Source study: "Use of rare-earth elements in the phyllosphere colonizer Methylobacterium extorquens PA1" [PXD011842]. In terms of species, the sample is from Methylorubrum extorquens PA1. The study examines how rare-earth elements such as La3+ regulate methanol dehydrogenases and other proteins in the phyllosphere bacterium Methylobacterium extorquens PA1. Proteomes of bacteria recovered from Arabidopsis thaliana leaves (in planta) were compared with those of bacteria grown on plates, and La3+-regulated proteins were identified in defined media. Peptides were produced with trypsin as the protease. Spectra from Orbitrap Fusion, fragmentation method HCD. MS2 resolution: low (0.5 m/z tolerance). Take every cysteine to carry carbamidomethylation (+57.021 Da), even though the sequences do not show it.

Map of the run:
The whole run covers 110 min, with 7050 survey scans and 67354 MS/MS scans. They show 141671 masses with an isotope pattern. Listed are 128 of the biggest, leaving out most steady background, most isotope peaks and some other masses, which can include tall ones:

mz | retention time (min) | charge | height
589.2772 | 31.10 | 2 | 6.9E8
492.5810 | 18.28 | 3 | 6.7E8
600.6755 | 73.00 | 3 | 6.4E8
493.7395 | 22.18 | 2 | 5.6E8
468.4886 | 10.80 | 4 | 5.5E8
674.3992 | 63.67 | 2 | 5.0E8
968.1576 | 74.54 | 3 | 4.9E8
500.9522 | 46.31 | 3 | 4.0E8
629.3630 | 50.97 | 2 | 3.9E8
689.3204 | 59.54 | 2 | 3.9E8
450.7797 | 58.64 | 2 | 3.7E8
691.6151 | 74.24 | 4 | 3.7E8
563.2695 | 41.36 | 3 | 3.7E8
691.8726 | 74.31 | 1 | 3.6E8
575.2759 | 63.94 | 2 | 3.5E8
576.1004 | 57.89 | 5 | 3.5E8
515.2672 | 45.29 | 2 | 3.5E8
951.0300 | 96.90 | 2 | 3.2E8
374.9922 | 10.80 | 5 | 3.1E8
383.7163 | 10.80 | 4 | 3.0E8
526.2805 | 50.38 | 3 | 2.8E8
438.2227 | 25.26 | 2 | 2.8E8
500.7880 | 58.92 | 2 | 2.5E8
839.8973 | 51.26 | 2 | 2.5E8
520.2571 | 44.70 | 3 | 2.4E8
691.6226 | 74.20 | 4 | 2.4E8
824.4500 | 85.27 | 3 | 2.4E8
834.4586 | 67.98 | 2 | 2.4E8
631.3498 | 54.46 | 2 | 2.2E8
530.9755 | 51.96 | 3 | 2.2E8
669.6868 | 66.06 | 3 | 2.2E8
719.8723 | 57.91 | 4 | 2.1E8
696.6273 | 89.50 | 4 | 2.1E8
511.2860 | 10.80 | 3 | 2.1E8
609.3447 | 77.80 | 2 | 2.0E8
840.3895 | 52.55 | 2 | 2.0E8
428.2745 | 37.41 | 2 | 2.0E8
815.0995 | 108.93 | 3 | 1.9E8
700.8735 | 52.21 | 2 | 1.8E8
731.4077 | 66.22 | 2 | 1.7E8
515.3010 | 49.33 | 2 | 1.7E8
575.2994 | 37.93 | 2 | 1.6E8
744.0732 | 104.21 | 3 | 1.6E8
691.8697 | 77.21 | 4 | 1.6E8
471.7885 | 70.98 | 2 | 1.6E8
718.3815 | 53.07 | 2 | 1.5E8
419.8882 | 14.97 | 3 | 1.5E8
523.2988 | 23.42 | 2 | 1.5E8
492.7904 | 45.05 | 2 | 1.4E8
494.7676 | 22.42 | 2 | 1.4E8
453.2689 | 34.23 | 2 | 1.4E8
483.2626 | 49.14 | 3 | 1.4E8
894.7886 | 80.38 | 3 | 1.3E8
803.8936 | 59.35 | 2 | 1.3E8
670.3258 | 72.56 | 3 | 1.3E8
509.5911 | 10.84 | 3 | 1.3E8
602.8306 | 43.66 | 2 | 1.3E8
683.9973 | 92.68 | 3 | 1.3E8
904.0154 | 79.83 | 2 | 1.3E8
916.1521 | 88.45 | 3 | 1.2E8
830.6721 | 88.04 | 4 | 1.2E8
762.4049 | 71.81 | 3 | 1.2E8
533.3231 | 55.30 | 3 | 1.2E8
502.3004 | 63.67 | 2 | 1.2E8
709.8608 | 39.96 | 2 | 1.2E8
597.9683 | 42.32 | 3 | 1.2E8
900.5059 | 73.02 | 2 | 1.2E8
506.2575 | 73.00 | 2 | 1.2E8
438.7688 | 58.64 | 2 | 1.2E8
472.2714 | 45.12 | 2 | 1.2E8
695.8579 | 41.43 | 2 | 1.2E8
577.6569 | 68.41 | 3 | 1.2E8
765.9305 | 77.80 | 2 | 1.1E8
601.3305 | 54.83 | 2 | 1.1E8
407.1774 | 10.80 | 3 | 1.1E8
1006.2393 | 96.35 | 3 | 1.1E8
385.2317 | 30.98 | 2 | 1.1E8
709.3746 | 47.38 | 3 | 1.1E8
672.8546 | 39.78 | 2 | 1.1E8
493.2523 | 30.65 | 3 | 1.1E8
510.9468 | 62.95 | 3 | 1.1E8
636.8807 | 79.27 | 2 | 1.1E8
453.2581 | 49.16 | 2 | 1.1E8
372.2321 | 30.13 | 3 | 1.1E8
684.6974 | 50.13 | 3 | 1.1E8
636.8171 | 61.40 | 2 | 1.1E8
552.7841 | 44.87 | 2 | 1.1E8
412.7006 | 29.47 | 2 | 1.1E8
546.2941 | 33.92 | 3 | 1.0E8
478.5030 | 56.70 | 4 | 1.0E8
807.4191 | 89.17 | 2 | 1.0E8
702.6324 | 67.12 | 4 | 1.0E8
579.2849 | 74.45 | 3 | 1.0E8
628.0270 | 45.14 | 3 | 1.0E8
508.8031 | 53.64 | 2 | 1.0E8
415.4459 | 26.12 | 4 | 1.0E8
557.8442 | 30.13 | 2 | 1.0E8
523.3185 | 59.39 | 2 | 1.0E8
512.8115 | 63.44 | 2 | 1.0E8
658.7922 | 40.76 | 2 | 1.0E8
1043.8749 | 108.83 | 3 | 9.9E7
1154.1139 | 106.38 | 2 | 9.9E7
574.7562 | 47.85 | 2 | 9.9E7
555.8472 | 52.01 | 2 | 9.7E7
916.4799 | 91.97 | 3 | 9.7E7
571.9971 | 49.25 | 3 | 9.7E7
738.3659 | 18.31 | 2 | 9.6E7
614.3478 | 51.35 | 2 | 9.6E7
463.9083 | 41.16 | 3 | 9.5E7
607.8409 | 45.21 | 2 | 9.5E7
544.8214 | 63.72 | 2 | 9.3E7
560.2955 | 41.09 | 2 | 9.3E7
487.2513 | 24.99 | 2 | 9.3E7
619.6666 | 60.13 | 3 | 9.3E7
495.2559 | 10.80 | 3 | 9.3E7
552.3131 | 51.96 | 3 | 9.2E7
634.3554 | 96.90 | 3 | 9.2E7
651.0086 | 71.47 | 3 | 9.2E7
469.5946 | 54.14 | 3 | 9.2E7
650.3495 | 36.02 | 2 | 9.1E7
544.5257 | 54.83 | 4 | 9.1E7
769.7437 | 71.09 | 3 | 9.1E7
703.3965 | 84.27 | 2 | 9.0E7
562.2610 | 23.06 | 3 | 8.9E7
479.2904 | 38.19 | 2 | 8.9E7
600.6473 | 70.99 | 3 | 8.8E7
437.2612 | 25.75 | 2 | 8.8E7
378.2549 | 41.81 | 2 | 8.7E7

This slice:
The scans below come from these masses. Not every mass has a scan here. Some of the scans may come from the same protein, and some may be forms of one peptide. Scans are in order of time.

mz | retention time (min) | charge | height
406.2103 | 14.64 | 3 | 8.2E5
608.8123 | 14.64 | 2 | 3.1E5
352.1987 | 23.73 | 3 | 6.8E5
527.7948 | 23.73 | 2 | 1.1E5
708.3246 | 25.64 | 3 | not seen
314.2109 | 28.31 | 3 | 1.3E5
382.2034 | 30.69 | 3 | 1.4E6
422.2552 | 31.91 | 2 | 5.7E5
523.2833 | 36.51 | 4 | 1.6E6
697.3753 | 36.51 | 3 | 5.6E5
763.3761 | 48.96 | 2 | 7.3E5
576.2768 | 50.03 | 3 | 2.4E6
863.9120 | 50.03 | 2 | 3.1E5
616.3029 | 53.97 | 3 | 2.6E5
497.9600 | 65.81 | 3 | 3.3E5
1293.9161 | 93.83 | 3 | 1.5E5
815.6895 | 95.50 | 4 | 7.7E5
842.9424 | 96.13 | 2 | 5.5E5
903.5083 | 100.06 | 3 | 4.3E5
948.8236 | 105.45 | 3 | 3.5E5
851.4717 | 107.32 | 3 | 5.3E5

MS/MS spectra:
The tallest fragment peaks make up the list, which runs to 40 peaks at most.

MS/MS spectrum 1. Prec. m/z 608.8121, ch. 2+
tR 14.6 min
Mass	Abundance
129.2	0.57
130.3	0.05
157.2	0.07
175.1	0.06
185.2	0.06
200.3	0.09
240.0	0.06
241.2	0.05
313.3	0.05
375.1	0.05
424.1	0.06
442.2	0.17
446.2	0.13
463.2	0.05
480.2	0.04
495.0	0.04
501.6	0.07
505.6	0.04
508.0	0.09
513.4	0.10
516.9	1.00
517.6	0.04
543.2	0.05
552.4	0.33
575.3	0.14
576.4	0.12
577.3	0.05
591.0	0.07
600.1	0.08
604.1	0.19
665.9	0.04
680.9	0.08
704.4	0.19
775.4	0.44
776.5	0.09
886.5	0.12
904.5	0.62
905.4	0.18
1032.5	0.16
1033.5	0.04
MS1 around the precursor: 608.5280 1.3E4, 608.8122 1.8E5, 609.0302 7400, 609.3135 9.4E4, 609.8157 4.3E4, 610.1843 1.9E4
Putative peptide: LAKEAEEAAER (prob. 0.99)
From: Uncharacterized protein (BK022_20080, A0A1S1P2M0, Methylorubrum extorquens)
What each peak is:
y9 2+	516.9
y8	904.5
y7	775.4
y10 2+	552.4
y6	704.4
y8 isotope	905.4
b4	442.2
y9	1032.5
y5	575.3
y4	446.2
y8-H2O	886.5
b5	513.4
y9-H2O 2+	508.0
y7 isotope	776.5
parent-H2O 2+	600.1
b2	185.2
y1	175.1
y10-H2O 2+	543.2
b3	313.3
y3	375.1
y9 isotope	1033.5

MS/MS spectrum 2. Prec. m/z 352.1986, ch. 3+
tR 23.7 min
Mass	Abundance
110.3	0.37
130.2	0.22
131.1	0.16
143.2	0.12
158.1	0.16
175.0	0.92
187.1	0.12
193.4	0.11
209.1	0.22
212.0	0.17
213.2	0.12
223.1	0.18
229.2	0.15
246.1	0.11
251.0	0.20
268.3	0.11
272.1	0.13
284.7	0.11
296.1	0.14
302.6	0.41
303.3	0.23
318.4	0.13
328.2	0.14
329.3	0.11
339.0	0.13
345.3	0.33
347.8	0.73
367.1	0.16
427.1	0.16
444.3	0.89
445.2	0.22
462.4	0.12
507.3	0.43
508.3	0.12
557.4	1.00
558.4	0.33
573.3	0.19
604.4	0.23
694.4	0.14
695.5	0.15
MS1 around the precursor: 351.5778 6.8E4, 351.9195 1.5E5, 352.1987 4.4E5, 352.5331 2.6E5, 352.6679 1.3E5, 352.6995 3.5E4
Putative peptide: MASAHLVVAR (prob. 0.99)
From: UDP-N-acetylglucosamine--N-acetylmuramyl-(pentapeptide) pyrophosphoryl-undecaprenol N-acetylglucosamine transferase (murG, A9VWV3, Methylorubrum extorquens)
What each peak is:
y5	557.4
y1 or a2	175.0
y4	444.3
y6 2+	347.8
immonium H	110.3
y5 isotope	558.4
y3	345.3
y4 isotope	445.2
y8 2+ or y4-NH3	427.1
y1-NH3	158.1
y2-NH3	229.2
y6	694.4
y3-NH3	328.2
b3-H2O	272.1
y9 2+	462.4
y2	246.1

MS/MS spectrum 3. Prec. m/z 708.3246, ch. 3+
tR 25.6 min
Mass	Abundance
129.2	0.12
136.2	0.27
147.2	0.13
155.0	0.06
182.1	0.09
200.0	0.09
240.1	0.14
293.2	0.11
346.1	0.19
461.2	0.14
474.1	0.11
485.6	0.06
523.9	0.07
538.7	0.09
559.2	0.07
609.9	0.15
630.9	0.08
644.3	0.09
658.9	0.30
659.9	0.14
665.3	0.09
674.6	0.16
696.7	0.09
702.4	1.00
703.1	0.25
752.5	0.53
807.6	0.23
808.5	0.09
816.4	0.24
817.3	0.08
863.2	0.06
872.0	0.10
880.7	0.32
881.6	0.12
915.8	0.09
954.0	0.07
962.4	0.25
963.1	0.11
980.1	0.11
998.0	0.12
Putative peptide: unidentified

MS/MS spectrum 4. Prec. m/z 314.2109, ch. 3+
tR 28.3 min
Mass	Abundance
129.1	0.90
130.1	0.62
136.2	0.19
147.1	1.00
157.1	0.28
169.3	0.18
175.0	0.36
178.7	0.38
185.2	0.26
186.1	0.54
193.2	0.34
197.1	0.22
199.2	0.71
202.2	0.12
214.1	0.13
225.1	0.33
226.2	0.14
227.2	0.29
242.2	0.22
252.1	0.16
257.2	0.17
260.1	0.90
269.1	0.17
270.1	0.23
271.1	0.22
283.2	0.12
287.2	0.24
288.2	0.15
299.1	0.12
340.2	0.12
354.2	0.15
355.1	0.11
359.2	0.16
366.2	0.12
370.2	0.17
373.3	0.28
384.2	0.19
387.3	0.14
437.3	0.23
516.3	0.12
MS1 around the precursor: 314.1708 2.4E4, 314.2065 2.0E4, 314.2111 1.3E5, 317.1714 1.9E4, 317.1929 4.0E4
Putative peptide: no reliable match

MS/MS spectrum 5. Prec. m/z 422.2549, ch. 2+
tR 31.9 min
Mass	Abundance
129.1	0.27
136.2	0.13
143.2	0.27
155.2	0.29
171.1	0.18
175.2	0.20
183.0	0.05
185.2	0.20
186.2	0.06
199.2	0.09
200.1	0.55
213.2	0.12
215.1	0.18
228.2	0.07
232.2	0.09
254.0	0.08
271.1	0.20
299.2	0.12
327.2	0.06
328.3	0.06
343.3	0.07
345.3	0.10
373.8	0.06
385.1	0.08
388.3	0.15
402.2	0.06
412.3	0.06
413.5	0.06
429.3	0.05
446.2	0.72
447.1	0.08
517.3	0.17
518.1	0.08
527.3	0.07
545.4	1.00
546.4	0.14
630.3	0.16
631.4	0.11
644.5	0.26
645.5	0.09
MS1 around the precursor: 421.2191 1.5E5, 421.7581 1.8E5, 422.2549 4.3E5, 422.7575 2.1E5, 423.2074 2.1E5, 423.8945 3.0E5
Putative peptide: AGAVVTLGR (prob. 0.99)
From: UDP-N-acetylglucosamine--N-acetylmuramyl-(pentapeptide) pyrophosphoryl-undecaprenol N-acetylglucosamine transferase (murG, A9VWV3, Methylorubrum extorquens)
What each peak is:
y5	545.4
y4	446.2
b3	200.1
b2	129.1
y6	644.5
y1	175.2
y2-NH3	215.1
y5 isotope	546.4
b4	299.2
y3	345.3
y2	232.2
y6 isotope	645.5
y4 isotope	447.1
y5-H2O	527.3
y3-NH3	328.3
y3-H2O	327.2
y4-NH3	429.3

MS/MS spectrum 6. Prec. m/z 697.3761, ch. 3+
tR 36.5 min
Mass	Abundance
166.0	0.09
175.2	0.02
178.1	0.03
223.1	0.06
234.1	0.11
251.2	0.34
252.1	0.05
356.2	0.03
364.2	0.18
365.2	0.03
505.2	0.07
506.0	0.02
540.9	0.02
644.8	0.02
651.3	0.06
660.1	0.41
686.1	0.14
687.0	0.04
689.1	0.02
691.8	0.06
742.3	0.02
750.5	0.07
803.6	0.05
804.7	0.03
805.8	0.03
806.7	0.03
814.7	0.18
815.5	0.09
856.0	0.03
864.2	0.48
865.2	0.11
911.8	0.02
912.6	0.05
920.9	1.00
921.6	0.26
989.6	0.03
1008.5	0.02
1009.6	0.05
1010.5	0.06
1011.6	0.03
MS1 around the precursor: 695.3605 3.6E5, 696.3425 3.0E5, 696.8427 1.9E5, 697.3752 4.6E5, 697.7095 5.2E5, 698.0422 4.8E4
Putative peptide: LHLVQQARPEDLTATQNR (prob. 0.90)
From: UDP-N-acetylglucosamine--N-acetylmuramyl-(pentapeptide) pyrophosphoryl-undecaprenol N-acetylglucosamine transferase (murG, A9VWV3, Methylorubrum extorquens)
What each peak is:
y16 2+	920.9
y15 2+	864.2
y17 3+	660.1
b2	251.2
y14 2+	814.7
b3	364.2
y12 2+	686.1
b2-NH3	234.1
y13 2+	750.5
a2	223.1
y7	803.6
b3 isotope	365.2
y7 isotope	804.7
y1	175.2

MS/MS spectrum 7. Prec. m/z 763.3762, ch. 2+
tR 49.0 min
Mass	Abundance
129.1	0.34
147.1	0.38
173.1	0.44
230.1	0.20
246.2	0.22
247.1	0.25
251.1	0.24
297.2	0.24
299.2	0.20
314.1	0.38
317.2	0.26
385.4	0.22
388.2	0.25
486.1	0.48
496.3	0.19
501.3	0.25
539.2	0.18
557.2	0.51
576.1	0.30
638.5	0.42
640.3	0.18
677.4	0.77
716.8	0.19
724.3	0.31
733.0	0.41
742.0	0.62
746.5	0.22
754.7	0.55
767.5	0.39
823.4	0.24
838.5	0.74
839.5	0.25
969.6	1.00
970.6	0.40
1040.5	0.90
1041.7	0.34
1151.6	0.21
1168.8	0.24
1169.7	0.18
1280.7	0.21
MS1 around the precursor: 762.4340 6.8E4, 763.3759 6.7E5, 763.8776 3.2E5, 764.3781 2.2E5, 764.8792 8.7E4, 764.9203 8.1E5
Putative peptide: [Carbamyl]-EGQQAMAEHLAAVK (prob. 0.90)
From: Uncharacterized protein (BK022_20080, A0A1S1P2M0, Methylorubrum extorquens)
What each peak is:
y9	969.6
y10	1040.5
y13 2+	677.4
y8	838.5
parent-H2O 2+	754.7
b5	557.2
b4	486.1
b1	173.1
y6	638.5
y9 isotope	970.6
y7	767.5
y1	147.1
y10 isotope	1041.7
y1-H2O	129.1
y3	317.2
y8 isotope	839.5
y4	388.2
y5	501.3
y11	1168.8
y2	246.2
y11-NH3	1151.6
b12	1280.7
b2	230.1
y3-H2O	299.2
b5-H2O	539.2
y11 isotope	1169.7

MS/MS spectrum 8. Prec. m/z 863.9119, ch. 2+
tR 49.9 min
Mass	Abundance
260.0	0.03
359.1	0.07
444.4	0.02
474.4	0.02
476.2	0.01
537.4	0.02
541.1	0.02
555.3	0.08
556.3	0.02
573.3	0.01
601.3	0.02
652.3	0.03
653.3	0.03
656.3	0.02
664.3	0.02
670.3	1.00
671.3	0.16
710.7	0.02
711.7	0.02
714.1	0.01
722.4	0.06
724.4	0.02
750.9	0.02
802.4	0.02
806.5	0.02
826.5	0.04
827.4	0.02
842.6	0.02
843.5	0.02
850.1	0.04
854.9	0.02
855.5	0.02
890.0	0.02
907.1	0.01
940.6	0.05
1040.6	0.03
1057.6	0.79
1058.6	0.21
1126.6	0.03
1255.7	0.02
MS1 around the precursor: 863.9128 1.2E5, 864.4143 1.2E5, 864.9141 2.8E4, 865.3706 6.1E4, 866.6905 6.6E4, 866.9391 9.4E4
Putative peptide: RSDGAIGWVDPPGERD (prob. 0.90)
From: Ribosome hibernation promoting factor (raiA, A0A1S1P060, Methylorubrum extorquens)
What each peak is:
y6	670.3
b10	1057.6
b10 isotope	1058.6
y6 isotope	671.3
y5-H2O or y10-H2O 2+	555.3
b3	359.1
b8-NH3	826.5
y6-H2O	652.3
b10-NH3	1040.6
a11	1126.6
y12 2+	656.3
b8-NH3 isotope	827.4

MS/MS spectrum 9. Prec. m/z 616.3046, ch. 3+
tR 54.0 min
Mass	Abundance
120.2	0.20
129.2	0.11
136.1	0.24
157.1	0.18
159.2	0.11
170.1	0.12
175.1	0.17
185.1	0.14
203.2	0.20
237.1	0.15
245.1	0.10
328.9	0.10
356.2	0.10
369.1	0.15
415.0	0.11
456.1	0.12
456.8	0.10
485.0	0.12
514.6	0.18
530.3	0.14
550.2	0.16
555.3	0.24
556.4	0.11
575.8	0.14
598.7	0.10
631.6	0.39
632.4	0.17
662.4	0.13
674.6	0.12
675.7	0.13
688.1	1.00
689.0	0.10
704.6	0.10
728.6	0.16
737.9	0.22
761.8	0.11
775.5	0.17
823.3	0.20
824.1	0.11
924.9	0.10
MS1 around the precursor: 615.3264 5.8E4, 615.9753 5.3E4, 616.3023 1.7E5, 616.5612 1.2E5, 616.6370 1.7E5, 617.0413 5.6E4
Putative peptide: SDGNVLYADHLSTEGLR (prob. 0.99)
From: Methyltransferase domain-containing protein (KEC54_27825, A0AAX3WH21, Methylorubrum extorquens)
What each peak is:
y12 2+	688.1
y11 2+	631.6
immonium Y	136.1
y15 2+	823.3
b2	203.2
y1-H2O	157.1
y9 2+	514.6
y7	775.5
y1 or a2	175.1
y10 2+	550.2
b2-H2O	185.1
y14 3+	530.3
y6	662.4
b4-H2O	356.2
y8 2+	456.8

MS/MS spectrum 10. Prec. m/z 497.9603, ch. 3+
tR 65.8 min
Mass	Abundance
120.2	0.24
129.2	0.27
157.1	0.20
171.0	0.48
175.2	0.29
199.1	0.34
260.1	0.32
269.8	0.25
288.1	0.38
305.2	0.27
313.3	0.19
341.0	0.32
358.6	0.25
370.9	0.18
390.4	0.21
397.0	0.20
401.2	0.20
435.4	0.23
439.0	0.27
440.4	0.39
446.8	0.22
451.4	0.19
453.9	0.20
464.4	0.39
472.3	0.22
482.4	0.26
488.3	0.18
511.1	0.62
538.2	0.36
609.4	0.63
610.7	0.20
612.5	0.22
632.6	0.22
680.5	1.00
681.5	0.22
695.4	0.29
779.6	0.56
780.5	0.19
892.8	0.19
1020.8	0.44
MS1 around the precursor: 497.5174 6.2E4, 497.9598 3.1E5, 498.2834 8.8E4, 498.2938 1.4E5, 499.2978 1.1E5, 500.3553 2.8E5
Putative peptide: TPSSVGALVAAHLLR (prob. 0.99)
From: Methyltransferase domain-containing protein (KEC54_27825, A0AAX3WH21, Methylorubrum extorquens)
What each peak is:
y6	680.5
y5	609.4
y10 2+	511.1
y7	779.6
a2	171.0
y10	1020.8
y14 3+	464.4
y2	288.1
y4	538.2
b2	199.1
y10 3+ or y6 2+	341.0
y1	175.2
y5 2+	305.2
y9 2+	482.4
y4 2+	269.8
y6 isotope	681.5
y8 2+	446.8
b5	472.3
y7 2+	390.4
y1-H2O	157.1
y3	401.2
y8	892.8
y7 isotope	780.5

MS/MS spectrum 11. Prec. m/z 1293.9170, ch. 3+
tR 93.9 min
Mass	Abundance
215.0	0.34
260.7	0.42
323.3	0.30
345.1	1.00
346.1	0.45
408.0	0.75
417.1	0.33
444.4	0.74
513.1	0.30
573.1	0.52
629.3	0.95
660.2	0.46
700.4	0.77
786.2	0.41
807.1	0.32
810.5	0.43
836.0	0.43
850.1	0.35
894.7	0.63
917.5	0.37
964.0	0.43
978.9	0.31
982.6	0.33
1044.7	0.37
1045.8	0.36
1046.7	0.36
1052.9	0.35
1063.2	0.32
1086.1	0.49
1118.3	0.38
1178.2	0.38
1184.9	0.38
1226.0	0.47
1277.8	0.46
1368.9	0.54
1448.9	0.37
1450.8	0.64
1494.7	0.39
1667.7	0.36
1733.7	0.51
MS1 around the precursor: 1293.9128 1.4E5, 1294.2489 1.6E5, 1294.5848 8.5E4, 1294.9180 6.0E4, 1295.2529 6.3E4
Putative peptide: ACMHHDTCSPPVGQGLPTCSCNDQLAREARQVAR (prob. 0.60); else GVMELYISDHPLDCLTCAANGDCELQDTAGQVGLR at M+1 (prob. 0.10); else other (prob. 0.30)
From: Phospholipase A2 domain-containing protein (TK0001_5300, A0A2N9AX23, Methylorubrum extorquens), if the peptide is right
What each peak is under the best match:
y3	345.1
y5	629.3
y6	700.4

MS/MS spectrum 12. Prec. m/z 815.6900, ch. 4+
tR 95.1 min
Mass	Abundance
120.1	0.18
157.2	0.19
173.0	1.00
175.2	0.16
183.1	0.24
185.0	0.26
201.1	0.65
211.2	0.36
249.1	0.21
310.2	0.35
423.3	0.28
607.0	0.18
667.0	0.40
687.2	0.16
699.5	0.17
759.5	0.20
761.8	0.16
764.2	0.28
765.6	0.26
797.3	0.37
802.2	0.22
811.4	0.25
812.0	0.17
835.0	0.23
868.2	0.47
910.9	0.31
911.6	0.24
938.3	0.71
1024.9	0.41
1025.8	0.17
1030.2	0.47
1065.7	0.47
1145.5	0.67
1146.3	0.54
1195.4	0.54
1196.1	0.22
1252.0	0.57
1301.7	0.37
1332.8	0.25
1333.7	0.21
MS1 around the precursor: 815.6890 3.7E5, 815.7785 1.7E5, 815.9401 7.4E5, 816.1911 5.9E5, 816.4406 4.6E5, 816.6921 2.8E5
Putative peptide: TVFTPLVLVCAGGTGGHLFPAQSLAYALKDR (prob. 0.90)
From: UDP-N-acetylglucosamine--N-acetylmuramyl-(pentapeptide) pyrophosphoryl-undecaprenol N-acetylglucosamine transferase (murG, A9VWV3, Methylorubrum extorquens)
What each peak is:
a2	173.0
y27 3+	938.3
y22 2+	1145.5
b2	201.1
y24 2+	1252.0
y23 2+	1195.4
y25 3+	868.2
y21 2+	1065.7
y20 2+	1030.2
y12 2+	667.0
y23 3+ or y14 2+	797.3
y22 3+	764.2
y6	765.6
parent-H2O 4+	811.4
y12	1332.8
b2-H2O	183.1
y12 isotope	1333.7
y1-H2O	157.2
immonium F	120.1
y20 3+	687.2
y1	175.2

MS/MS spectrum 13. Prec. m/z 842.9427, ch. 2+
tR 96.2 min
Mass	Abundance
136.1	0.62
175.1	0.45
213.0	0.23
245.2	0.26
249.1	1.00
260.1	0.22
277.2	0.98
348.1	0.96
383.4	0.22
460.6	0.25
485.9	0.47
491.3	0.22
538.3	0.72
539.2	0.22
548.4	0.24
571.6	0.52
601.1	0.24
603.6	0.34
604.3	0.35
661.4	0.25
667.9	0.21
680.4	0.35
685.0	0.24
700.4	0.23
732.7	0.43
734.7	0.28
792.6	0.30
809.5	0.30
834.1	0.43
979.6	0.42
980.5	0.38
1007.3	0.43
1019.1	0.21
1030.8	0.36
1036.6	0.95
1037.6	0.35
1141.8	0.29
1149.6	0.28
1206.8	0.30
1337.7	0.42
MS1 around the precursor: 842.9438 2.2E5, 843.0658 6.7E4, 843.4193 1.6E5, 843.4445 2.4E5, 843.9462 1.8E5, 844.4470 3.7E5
Putative peptide: YLAMGLGGIEAAPFFK (prob. 0.99)
From: UDP-N-acetylglucosamine--N-acetylmuramyl-(pentapeptide) pyrophosphoryl-undecaprenol N-acetylglucosamine transferase (murG, A9VWV3, Methylorubrum extorquens)
What each peak is:
a2	249.1
b2	277.2
b3	348.1
y10	1036.6
y4	538.3
parent-H2O 2+	834.1
y9	979.6
y13	1337.7
y12 2+	604.3
y6	680.4
y10 isotope	1037.6
y12	1206.8
y7	809.5
y11	1149.6
y4 isotope	539.2

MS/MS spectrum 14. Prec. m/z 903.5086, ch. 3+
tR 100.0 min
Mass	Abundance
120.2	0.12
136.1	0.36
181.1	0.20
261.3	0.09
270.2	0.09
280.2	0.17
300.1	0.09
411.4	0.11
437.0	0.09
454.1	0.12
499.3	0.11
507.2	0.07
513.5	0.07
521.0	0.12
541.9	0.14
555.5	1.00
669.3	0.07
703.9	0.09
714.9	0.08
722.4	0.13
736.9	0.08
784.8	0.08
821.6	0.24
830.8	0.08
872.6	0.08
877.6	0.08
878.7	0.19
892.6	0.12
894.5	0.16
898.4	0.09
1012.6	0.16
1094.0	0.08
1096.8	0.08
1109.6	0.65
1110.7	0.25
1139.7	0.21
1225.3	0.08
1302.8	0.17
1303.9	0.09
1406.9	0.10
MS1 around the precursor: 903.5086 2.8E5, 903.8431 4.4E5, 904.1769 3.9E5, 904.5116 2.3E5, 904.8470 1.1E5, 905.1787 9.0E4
Putative peptide: RLNPAAVVGFGGYPTVPPMLAAQLLR (prob. 0.90)
From: UDP-N-acetylglucosamine--N-acetylmuramyl-(pentapeptide) pyrophosphoryl-undecaprenol N-acetylglucosamine transferase (murG, A9VWV3, Methylorubrum extorquens)
What each peak is:
y10 2+	555.5
y10	1109.6
immonium Y	136.1
y10 isotope	1110.7
b8	821.6
b12	1139.7
b9	878.7
b13	1302.8
y9	1012.6
b11 2+	541.9
b7	722.4
immonium F	120.2
b8 2+	411.4
y13	1406.9
y13 2+	703.9
b13 isotope	1303.9
b2	270.2
y9 2+	507.2
b10 2+	513.5

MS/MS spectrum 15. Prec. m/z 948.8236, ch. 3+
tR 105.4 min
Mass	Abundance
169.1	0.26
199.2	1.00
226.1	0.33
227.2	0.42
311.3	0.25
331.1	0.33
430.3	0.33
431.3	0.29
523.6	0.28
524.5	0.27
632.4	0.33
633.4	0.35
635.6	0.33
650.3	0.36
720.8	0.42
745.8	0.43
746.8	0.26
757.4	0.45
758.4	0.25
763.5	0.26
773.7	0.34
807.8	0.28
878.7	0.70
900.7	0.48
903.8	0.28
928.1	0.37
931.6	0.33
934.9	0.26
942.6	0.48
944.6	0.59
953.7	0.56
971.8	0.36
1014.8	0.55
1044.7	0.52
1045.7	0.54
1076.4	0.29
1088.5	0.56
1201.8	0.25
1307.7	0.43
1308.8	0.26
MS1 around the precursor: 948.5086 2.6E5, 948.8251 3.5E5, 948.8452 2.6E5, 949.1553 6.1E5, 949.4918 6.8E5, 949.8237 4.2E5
Putative peptide: LLTDNLFSWFDGKGPVTPVPETPWK (prob. 0.90)
From: 2-hydroxyacid dehydrogenase (BK022_02600, A0A1S1PD75, Methylorubrum extorquens)
What each peak is:
a2	199.2
y19 2+	1088.5
y8	953.7
y18 2+	1014.8
b19 2+	1044.7
y6	757.4
y12	1307.7
b2	227.2
y3	430.3
y12 isotope	1308.8
y20 3+	763.5
y21 2+	1201.8
y6 isotope	758.4

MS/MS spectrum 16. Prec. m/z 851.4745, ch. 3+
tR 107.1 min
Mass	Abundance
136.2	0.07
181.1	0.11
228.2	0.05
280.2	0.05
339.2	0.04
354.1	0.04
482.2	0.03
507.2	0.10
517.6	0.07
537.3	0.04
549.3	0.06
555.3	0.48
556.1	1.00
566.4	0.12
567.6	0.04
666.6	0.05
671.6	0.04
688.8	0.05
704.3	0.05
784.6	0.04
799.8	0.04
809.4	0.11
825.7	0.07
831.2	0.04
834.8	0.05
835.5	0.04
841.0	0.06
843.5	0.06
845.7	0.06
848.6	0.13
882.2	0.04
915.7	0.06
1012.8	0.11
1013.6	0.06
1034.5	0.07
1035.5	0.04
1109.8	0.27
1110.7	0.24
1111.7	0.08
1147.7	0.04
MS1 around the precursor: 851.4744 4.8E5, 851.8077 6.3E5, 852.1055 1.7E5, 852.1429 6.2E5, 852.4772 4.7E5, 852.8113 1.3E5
Compared with scan 14, this peptide measures about 156.10 Da lighter. The peaks in common include scan 14's y9 2+, y10 and y10 2+. Moved by the same mass: scan 14's b7 to 566.4 (b6 here).
Putative peptide: LNPAAVVGFGGYPTVPPMLAAQLLR (prob. 0.90)
From: UDP-N-acetylglucosamine--N-acetylmuramyl-(pentapeptide) pyrophosphoryl-undecaprenol N-acetylglucosamine transferase (murG, A9VWV3, Methylorubrum extorquens)
What each peak is:
y10 2+	555.3
y10	1109.8
b6	566.4
y9 or b21 2+	1012.8
y9 2+	507.2
immonium Y	136.2
parent-H2O 3+	845.7
y8	915.7
b2	228.2
y7	784.6
b6 isotope	567.6
y6	671.6

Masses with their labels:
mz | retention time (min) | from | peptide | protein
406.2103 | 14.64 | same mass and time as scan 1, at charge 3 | LAKEAEEAAER | Uncharacterized protein (A0A1S1P2M0)
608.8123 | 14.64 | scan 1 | LAKEAEEAAER | Uncharacterized protein (A0A1S1P2M0)
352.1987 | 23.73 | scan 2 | MASAHLVVAR | murG
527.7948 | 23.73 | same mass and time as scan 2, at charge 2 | MASAHLVVAR | murG
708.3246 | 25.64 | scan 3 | unknown | -
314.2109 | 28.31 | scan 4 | unknown | -
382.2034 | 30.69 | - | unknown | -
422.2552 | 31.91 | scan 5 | AGAVVTLGR | murG
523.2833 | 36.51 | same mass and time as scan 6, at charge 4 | LHLVQQARPEDLTATQNR | murG
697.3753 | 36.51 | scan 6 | LHLVQQARPEDLTATQNR | murG
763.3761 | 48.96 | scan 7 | [Carbamyl]-EGQQAMAEHLAAVK | Uncharacterized protein (A0A1S1P2M0)
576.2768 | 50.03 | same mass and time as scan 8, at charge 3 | RSDGAIGWVDPPGERD | raiA
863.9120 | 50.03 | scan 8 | RSDGAIGWVDPPGERD | raiA
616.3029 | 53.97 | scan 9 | SDGNVLYADHLSTEGLR | Methyltransferase domain-containing protein (A0AAX3WH21)
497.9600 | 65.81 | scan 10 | TPSSVGALVAAHLLR | Methyltransferase domain-containing protein (A0AAX3WH21)
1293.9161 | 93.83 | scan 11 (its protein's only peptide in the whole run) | ACMHHDTCSPPVGQGLPTCSCNDQLAREARQVAR (uncertain) | Phospholipase A2 domain-containing protein (A0A2N9AX23), if the peptide is right (rests on one peptide)
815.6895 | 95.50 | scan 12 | TVFTPLVLVCAGGTGGHLFPAQSLAYALKDR | murG
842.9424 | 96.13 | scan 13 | YLAMGLGGIEAAPFFK | murG
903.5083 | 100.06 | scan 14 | RLNPAAVVGFGGYPTVPPMLAAQLLR | murG
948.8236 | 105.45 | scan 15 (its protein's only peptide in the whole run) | LLTDNLFSWFDGKGPVTPVPETPWK | 2-hydroxyacid dehydrogenase (A0A1S1PD75) (rests on one peptide)
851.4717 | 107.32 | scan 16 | LNPAAVVGFGGYPTVPPMLAAQLLR | murG

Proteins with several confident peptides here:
- Scans 1 and 7: 2 peptides of Uncharacterized protein (BK022_20080, A0A1S1P2M0, Methylorubrum extorquens). These scans cover residues 24-37 and 51-61 of its 77 residues.
- Scans 2, 5, 6, 12, 13, 14 and 16: 7 peptides of UDP-N-acetylglucosamine--N-acetylmuramyl-(pentapeptide) pyrophosphoryl-undecaprenol N-acetylglucosamine transferase (murG, A9VWV3, Methylorubrum extorquens). These scans cover residues 2-32, 73-81, 92-117, 222-255 and 261-270 of its 369 residues.
- Scans 9 and 10: 2 peptides of Methyltransferase domain-containing protein (KEC54_27825, A0AAX3WH21, Methylorubrum extorquens). These scans cover residues 32-48 and 135-149 of its 303 residues.